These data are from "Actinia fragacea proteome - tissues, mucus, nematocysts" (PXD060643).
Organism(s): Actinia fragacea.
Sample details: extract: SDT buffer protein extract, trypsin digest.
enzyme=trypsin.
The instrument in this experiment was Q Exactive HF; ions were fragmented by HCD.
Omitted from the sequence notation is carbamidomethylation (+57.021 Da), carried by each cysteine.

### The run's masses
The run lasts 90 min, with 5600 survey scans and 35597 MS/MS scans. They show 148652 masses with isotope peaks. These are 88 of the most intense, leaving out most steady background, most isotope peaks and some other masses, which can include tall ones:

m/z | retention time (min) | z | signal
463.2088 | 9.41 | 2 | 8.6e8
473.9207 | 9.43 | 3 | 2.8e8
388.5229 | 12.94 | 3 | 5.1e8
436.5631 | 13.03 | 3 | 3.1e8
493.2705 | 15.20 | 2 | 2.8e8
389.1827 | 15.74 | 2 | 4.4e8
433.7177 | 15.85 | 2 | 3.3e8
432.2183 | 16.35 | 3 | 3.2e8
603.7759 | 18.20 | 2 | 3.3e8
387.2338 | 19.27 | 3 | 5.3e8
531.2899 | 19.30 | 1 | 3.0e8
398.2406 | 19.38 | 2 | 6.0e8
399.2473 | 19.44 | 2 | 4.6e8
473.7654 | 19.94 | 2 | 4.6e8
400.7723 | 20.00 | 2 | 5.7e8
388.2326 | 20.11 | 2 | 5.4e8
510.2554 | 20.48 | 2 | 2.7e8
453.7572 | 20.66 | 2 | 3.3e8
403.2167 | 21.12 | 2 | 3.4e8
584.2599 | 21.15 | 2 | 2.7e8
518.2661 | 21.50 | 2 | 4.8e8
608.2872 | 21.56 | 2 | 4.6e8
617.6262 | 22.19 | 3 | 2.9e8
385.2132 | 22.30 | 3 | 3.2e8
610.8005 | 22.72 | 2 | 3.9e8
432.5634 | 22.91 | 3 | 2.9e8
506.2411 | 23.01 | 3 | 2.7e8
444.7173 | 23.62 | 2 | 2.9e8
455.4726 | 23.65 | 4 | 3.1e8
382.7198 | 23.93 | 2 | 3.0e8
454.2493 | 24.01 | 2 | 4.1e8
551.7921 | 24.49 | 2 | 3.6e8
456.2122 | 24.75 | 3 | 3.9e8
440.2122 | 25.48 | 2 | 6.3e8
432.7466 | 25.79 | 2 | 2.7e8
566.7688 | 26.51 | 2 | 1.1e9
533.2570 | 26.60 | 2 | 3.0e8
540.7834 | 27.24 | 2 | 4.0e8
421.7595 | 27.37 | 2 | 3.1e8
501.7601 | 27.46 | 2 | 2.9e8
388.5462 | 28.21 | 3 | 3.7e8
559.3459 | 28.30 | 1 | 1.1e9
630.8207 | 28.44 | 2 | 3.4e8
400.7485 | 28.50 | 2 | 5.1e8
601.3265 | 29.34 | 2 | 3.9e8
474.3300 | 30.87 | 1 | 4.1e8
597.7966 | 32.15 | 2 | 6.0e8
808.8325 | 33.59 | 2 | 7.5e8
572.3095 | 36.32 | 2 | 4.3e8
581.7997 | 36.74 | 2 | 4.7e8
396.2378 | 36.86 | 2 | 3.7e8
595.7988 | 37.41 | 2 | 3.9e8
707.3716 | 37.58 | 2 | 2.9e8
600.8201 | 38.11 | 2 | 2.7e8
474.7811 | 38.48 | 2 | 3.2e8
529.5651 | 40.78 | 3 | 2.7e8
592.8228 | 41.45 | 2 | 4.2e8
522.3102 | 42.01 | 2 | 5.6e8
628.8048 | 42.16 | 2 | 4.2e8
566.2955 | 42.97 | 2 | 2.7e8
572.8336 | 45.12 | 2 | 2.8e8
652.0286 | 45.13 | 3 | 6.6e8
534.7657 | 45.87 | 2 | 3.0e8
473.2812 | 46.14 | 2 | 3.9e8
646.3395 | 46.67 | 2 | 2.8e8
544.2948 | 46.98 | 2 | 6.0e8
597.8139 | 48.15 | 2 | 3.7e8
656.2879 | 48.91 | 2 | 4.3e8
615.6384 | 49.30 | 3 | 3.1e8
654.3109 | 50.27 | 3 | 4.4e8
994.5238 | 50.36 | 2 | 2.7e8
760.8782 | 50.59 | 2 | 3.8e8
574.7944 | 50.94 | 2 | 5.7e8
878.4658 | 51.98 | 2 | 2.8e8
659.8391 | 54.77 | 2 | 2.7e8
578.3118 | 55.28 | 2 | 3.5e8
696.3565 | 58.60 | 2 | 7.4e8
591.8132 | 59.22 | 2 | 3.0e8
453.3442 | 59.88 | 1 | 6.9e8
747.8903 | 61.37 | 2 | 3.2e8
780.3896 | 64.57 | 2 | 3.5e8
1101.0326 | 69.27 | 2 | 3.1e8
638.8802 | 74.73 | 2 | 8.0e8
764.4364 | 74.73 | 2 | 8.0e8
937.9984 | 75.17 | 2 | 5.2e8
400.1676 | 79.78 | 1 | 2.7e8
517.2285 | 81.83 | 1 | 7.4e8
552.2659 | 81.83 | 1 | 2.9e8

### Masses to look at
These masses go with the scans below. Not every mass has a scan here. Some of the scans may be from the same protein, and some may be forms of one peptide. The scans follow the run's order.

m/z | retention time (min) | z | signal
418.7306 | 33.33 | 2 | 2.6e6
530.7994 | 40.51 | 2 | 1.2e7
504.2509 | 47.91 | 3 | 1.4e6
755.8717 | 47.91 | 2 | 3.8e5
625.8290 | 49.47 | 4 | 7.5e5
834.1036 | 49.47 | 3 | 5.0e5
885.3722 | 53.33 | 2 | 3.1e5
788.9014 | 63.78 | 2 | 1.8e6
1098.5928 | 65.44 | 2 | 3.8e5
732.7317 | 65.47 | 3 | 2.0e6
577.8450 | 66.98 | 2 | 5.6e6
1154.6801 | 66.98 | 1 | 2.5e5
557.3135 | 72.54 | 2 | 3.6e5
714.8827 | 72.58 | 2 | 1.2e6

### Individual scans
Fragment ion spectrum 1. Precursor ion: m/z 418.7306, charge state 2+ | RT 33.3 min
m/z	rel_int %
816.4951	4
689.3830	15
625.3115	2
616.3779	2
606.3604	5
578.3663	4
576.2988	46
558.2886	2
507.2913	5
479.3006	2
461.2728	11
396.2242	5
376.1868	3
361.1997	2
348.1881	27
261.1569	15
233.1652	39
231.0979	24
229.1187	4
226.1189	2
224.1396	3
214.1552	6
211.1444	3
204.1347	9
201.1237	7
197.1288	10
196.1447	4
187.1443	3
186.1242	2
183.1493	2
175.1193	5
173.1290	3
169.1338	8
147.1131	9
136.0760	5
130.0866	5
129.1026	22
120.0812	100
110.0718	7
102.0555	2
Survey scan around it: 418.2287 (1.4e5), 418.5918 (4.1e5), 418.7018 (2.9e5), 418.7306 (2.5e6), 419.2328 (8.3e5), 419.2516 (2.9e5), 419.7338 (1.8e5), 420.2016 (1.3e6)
Annotated peaks: {"imm(F)": 120.0812, "y1-18": 129.1026, "y1-17": 130.0866, "y1": 147.1131, "int. IS-28": 173.1290, "y2-18": 186.1242, "int. IS": 201.1237, "y2": 204.1347, "int. LD": 229.1187, "a2": 233.1652, "b2": 261.1569, "y4": 348.1881, "b3": 376.1868, "y5": 461.2728, "b5-18": 558.2886, "b5": 576.2988, "y7": 689.3830}
Putative peptide: FLDISGGK (confident)
From: Basic leucine zipper and W2 domain-containing protein 1-like (LOC116300037, A0A6P8IBI0, Actinia tenebrosa)

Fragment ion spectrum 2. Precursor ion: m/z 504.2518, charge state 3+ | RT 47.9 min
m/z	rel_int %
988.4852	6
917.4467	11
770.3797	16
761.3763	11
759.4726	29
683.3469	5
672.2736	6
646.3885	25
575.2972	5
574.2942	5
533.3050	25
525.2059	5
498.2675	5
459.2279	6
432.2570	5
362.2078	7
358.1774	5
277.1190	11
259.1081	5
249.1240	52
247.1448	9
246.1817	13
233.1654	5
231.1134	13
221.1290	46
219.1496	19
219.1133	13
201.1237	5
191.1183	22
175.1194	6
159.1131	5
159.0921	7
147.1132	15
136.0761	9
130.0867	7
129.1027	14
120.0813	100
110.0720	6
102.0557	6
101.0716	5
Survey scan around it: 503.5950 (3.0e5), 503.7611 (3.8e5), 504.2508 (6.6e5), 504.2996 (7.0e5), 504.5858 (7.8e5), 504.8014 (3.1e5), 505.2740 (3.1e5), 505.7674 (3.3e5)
Annotated peaks: {"a1": 102.0557, "imm(H)": 110.0720, "imm(F)": 120.0813, "y1-18": 129.1027, "y1-17": 130.0867, "y1": 147.1132, "int. FA-28": 191.1183, "int. FA": 219.1133, "int. FV-28": 219.1496, "y2": 246.1817, "int. FV": 247.1448, "a2": 249.1240, "b2-18": 259.1081, "b2": 277.1190, "b3-18": 358.1774, "y8^2+": 459.2279, "y4": 498.2675, "y6": 683.3469, "y7": 770.3797, "y8": 917.4467, "y9": 988.4852}
Putative peptide: EFVFAFSNAHDVK (confident)
From: Uncharacterized protein LOC116290565 (LOC116290565, A0A6P8HLJ6, Actinia tenebrosa)
Probable second peptide in the scan: TFLLTVSAR (2+, m/z 504.30): y1 175.1194, b3 362.2078, y4 432.2570, y5 533.3050, y6 646.3885, y7 759.4726

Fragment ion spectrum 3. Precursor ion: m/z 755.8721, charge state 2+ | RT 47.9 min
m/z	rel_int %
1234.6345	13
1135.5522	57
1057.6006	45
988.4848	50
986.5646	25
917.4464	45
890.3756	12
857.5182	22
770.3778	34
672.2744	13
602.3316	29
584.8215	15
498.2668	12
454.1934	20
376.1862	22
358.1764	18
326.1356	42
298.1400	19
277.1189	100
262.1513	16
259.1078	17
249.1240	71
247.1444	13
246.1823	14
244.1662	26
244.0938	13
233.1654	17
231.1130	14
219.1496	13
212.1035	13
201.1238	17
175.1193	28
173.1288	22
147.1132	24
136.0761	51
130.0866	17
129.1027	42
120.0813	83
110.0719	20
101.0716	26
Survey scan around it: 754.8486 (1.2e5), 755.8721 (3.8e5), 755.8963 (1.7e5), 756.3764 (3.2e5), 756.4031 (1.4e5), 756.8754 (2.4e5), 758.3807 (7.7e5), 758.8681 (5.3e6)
The same neutral mass as scan 2, at another charge and at about the same time. Shared peaks include scan 2's b2, y1, y2, y4, y7, y8 and y9.
Annotated peaks: {"imm(H)": 110.0719, "imm(F)": 120.0813, "y1-18": 129.1027, "y1-17": 130.0866, "y1": 147.1132, "int. FV-28": 219.1496, "y2": 246.1823, "int. FV": 247.1444, "a2": 249.1240, "b2-18": 259.1078, "b2": 277.1189, "b3-18": 358.1764, "b3": 376.1862, "y4": 498.2668, "y7": 770.3778, "y8": 917.4464, "y9": 988.4848, "y10": 1135.5522}
Putative peptide: EFVFAFSNAHDVK (confident)
From: Uncharacterized protein LOC116290565 (LOC116290565, A0A6P8HLJ6, Actinia tenebrosa)

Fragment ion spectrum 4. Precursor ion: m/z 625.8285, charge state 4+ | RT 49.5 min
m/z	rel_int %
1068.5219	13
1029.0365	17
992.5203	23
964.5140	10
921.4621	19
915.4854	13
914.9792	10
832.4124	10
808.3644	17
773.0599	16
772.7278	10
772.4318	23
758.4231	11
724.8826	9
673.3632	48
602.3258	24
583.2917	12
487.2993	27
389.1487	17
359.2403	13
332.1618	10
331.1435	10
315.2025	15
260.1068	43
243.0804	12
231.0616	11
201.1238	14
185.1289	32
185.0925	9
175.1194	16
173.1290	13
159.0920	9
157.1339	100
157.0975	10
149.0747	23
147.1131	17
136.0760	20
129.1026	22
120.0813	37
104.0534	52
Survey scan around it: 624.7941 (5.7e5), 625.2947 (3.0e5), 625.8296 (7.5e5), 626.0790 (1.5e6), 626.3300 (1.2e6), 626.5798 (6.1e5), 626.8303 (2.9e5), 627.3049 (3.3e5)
Annotated peaks: {"imm(M)": 104.0534, "a2": 157.1339, "imm(W)": 159.0920, "y1": 175.1194, "b2": 185.1289, "int. MQ": 260.1068, "y3": 359.2403, "int. MQE": 389.1487, "y4": 487.2993, "y5": 602.3258, "y6": 673.3632, "y7": 772.4318, "y19^3+": 772.7278, "y19^3+ M+1": 773.0599, "y15^2+": 914.9792, "y15^2+ M+1": 915.4854, "y16^2+": 964.5140, "y17^2+": 1029.0365}
Putative peptide: AIMQEVEWNKKEEIVADQALR (confident)
From: Basic leucine zipper and W2 domain-containing protein 1-like (LOC116300037, A0A6P8IBI0, Actinia tenebrosa)

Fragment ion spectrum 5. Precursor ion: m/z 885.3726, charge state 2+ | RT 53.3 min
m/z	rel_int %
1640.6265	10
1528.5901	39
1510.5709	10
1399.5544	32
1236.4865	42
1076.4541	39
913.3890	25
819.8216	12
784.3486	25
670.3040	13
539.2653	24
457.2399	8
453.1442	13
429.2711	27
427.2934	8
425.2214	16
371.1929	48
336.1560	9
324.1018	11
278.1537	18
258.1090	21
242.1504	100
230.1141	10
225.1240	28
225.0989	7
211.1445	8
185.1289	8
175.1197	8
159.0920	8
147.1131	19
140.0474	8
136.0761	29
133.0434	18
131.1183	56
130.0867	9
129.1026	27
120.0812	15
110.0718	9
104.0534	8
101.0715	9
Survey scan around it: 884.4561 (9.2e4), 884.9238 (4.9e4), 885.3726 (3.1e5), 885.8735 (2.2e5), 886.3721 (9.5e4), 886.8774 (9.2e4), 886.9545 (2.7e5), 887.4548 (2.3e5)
Annotated peaks: {"imm(Q)": 101.0715, "imm(M)": 104.0534, "imm(F)": 120.0812, "y1-18": 129.1026, "y1-17": 130.0867, "imm(C(cam))": 133.0434, "imm(Y)": 136.0761, "y1": 147.1131, "b2-17": 225.1240, "int. QE-28": 230.1141, "b2": 242.1504, "int. QE": 258.1090, "y2": 278.1537, "int. YC": 324.1018, "b3": 371.1929, "y3": 425.2214, "int. EYC": 453.1442, "y4": 539.2653, "y5": 670.3040, "y6": 784.3486, "y12-18^2+": 819.8216, "y7": 913.3890, "y8": 1076.4541, "y9": 1236.4865, "y10": 1399.5544, "y11-18": 1510.5709, "y11": 1528.5901}
Putative peptide: IQEYCYENMNFMK (confident)
From: Basic leucine zipper and W2 domain-containing protein 1-like (LOC116300037, A0A6P8IBI0, Actinia tenebrosa)

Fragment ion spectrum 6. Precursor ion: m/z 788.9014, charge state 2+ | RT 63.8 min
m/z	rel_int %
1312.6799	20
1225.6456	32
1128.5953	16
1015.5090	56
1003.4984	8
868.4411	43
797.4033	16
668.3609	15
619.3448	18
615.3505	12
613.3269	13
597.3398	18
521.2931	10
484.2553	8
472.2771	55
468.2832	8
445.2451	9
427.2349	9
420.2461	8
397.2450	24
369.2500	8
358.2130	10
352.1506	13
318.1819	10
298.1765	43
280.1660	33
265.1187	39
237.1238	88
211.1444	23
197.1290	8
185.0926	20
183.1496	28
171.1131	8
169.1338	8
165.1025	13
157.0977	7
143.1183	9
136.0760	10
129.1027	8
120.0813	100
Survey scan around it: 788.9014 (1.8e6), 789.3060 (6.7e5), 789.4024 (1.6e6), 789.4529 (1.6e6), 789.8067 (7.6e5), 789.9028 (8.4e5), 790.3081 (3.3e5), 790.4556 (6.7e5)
Annotated peaks: {"imm(F)": 120.0813, "y1-18": 129.1027, "imm(Y)": 136.0760, "int. SP-28": 157.0977, "int. PL-28": 183.1496, "int. SP": 185.0926, "int. PL": 211.1444, "a2": 237.1238, "b2": 265.1187, "int. SPL-18": 280.1660, "int. SPL": 298.1765, "b3": 352.1506, "int. PLF": 358.2130, "y4": 420.2461, "int. SPLF": 445.2451, "y5": 521.2931, "y11^2+": 613.3269, "y6": 668.3609, "y7": 797.4033, "y8": 868.4411, "y9": 1015.5090, "y10": 1128.5953, "y11": 1225.6456, "y12": 1312.6799}
Putative peptide: TYSPLFAEFTTTAK (confident)
From: Basic leucine zipper and W2 domain-containing protein 1-like (LOC116300037, A0A6P8IBI0, Actinia tenebrosa)

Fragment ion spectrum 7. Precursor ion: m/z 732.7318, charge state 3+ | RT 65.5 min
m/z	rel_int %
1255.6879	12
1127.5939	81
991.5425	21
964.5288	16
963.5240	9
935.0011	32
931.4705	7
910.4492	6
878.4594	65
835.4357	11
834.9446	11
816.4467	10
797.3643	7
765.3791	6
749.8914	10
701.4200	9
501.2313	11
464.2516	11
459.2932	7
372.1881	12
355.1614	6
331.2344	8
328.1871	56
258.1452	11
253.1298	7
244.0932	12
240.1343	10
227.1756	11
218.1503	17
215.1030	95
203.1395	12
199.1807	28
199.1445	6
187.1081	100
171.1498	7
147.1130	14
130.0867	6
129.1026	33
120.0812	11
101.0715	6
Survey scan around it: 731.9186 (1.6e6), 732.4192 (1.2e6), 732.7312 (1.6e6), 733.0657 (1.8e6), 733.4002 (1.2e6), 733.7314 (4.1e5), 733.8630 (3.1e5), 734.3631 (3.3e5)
Annotated peaks: {"imm(Q)": 101.0715, "y1-18": 129.1026, "y1-17": 130.0867, "y1": 147.1130, "a2": 187.1081, "int. II-28": 199.1807, "b2": 215.1030, "y2": 218.1503, "int. II": 227.1756, "int. EK-18": 240.1343, "int. NE": 244.0932, "int. EK": 258.1452, "b3": 328.1871, "y3": 331.2344, "int. NEK": 372.1881, "y4": 459.2932, "y6": 701.4200, "y13^2+": 749.8914, "y7": 816.4467, "y15^2+": 834.9446, "y16^2+": 878.4594, "y8": 931.4705, "y17^2+": 935.0011, "y18^2+": 991.5425, "y10": 1127.5939, "y11": 1255.6879}
Putative peptide: DVIISGLNEKPVDDLEQIAK (confident)
From: Basic leucine zipper and W2 domain-containing protein 1-like (LOC116300037, A0A6P8IBI0, Actinia tenebrosa)

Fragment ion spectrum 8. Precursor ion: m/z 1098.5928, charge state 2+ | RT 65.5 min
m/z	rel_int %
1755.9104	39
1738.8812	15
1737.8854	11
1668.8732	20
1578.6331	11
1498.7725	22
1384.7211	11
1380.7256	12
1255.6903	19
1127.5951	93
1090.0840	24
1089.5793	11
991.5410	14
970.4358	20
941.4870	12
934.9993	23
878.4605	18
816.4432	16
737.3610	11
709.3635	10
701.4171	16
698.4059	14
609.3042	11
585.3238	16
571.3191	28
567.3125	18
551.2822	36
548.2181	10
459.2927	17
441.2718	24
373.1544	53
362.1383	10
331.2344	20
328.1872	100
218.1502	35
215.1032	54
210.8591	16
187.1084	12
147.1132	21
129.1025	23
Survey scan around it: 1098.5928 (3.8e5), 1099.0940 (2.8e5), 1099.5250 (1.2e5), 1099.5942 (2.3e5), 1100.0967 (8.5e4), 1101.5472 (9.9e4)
Same neutral mass as scan 7, at another charge and at about the same time. The peaks in common include scan 7's y4, y6, y7, y10, y11, y16^2+, y17^2+ and y18^2+.
Annotated peaks: {"y1-18": 129.1025, "y1": 147.1132, "a2": 187.1084, "b2": 215.1032, "y2": 218.1502, "b3": 328.1872, "y3": 331.2344, "b4": 441.2718, "y4": 459.2927, "b6-18": 567.3125, "b6": 585.3238, "b7": 698.4059, "y6": 701.4171, "y7": 816.4432, "y16^2+": 878.4605, "y17^2+": 934.9993, "b9": 941.4870, "y18^2+": 991.5410, "precursor-18^2+": 1089.5793, "precursor-17^2+": 1090.0840, "y10": 1127.5951, "y11": 1255.6903, "b13": 1380.7256, "y12": 1384.7211, "y13": 1498.7725, "y15": 1668.8732, "b16": 1737.8854, "y16-17": 1738.8812, "y16": 1755.9104}
Putative peptide: DVIISGLNEKPVDDLEQIAK (confident)
From: Basic leucine zipper and W2 domain-containing protein 1-like (LOC116300037, A0A6P8IBI0, Actinia tenebrosa)

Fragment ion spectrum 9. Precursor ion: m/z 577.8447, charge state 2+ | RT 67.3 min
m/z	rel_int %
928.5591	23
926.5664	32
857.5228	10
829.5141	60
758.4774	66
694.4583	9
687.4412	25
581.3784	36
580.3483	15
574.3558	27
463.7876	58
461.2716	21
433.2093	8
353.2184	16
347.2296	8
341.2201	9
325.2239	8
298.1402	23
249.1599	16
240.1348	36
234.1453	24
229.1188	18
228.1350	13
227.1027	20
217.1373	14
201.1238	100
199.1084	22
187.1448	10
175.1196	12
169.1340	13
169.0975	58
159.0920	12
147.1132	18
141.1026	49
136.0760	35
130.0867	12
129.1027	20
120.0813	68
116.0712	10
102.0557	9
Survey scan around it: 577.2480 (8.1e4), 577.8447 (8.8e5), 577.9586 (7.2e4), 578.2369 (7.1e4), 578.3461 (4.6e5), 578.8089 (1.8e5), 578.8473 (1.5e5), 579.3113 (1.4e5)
Annotated peaks: {"y1-18": 129.1027, "y1-17": 130.0867, "int. PA-28": 141.1026, "y1": 147.1132, "int. PA": 169.0975, "a2": 201.1238, "int. LN": 228.1350, "b2": 229.1188, "y2": 234.1453, "int. PAA": 240.1348, "int. ILN": 341.2201, "y3": 347.2296, "int. LPAA": 353.2184, "y4": 461.2716, "y9^2+": 463.7876, "y5": 574.3558, "int. PAAILN": 580.3483, "y6": 687.4412, "y7": 758.4774, "y8": 829.5141, "y9": 926.5664}
Putative peptide: DLPAAILNLSK (confident)
From: Uncharacterized protein LOC116290565 (LOC116290565, A0A6P8HLJ6, Actinia tenebrosa)

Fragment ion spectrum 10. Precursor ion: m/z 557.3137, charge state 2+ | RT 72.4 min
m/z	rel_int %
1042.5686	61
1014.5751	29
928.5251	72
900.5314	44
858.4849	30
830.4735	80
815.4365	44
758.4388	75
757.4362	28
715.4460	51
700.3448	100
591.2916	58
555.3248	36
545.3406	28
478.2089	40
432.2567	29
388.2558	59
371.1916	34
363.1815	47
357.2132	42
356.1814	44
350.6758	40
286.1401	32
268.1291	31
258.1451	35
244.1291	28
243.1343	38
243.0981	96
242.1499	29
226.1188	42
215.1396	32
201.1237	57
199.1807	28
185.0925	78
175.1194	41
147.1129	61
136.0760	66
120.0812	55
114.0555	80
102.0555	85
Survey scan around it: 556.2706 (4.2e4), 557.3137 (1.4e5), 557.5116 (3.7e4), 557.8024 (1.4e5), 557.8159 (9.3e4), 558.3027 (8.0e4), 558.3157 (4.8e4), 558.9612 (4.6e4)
Annotated peaks: {"imm(E)": 102.0555, "b1": 114.0555, "y1": 147.1129, "b2": 243.0981, "y2-17": 258.1451, "b3": 356.1814, "int. LEQ": 371.1916, "y3": 388.2558, "y6": 758.4388}
Putative peptide: [+42.0106]-AELEQILQK (confident)
From: Importin-4-like isoform X1 (LOC116296419, A0A6P8I6G0, Actinia tenebrosa)

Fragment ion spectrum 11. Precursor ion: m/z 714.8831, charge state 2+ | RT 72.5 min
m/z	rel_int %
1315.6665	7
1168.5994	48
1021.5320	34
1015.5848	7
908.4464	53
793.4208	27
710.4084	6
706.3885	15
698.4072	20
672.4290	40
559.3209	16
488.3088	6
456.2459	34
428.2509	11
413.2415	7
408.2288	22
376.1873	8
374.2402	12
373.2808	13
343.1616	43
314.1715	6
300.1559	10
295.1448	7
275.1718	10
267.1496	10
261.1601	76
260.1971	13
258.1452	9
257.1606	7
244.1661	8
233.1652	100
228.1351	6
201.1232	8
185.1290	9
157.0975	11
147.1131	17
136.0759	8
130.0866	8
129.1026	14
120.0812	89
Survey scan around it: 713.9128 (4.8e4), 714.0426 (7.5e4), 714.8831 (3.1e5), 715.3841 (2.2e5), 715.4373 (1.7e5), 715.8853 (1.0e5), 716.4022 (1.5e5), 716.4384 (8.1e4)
Annotated peaks: {"imm(F)": 120.0812, "y1-18": 129.1026, "y1-17": 130.0866, "y1": 147.1131, "int. QV": 228.1351, "a2": 233.1652, "y2-18": 257.1606, "y2-17": 258.1452, "b2": 261.1601, "int. FF-28": 267.1496, "y2": 275.1718, "int. FF": 295.1448, "y3": 374.2402, "int. FLD": 376.1873, "b3": 408.2288, "y5": 559.3209, "y6": 706.3885, "y7": 793.4208, "y8": 908.4464, "y9": 1021.5320, "y10": 1168.5994, "y11": 1315.6665}
Putative peptide: IFFLDSFGQVQK (confident)
From: Thioredoxin domain-containing protein 12-like (LOC116293063, A0A6P8HUN3, Actinia tenebrosa)

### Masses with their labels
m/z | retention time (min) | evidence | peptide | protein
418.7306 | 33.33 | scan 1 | FLDISGGK | Basic leucine zipper and W2 domain-containing protein 1-like (A0A6P8IBI0)
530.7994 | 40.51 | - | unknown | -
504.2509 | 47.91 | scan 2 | EFVFAFSNAHDVK | Uncharacterized protein LOC116290565 (A0A6P8HLJ6)
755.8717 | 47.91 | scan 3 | EFVFAFSNAHDVK | Uncharacterized protein LOC116290565 (A0A6P8HLJ6)
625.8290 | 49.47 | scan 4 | AIMQEVEWNKKEEIVADQALR | Basic leucine zipper and W2 domain-containing protein 1-like (A0A6P8IBI0)
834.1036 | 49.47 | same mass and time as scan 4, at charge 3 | AIMQEVEWNKKEEIVADQALR | Basic leucine zipper and W2 domain-containing protein 1-like (A0A6P8IBI0)
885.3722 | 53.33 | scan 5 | IQEYCYENMNFMK | Basic leucine zipper and W2 domain-containing protein 1-like (A0A6P8IBI0)
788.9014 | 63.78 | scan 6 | TYSPLFAEFTTTAK | Basic leucine zipper and W2 domain-containing protein 1-like (A0A6P8IBI0)
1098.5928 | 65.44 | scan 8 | DVIISGLNEKPVDDLEQIAK | Basic leucine zipper and W2 domain-containing protein 1-like (A0A6P8IBI0)
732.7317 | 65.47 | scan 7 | DVIISGLNEKPVDDLEQIAK | Basic leucine zipper and W2 domain-containing protein 1-like (A0A6P8IBI0)
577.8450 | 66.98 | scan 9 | DLPAAILNLSK | Uncharacterized protein LOC116290565 (A0A6P8HLJ6)
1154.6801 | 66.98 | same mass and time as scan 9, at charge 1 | DLPAAILNLSK | Uncharacterized protein LOC116290565 (A0A6P8HLJ6)
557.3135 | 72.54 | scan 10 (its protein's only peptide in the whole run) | [+42.0106]-AELEQILQK | Importin-4-like isoform X1 (A0A6P8I6G0) (rests on one peptide)
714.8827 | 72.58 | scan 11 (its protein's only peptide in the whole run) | IFFLDSFGQVQK | Thioredoxin domain-containing protein 12-like (A0A6P8HUN3) (rests on one peptide)

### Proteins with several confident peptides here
- Scans 1, 4, 5, 6, 7 and 8: 5 peptides of Basic leucine zipper and W2 domain-containing protein 1-like (LOC116300037, A0A6P8IBI0, Actinia tenebrosa). These scans cover residues 33-60, 303-323, 327-340 and 349-361 of its 424 residues.
- Scans 2, 3 and 9: 2 peptides of Uncharacterized protein LOC116290565 (LOC116290565, A0A6P8HLJ6, Actinia tenebrosa). These scans cover residues 275-298 of its 371 residues.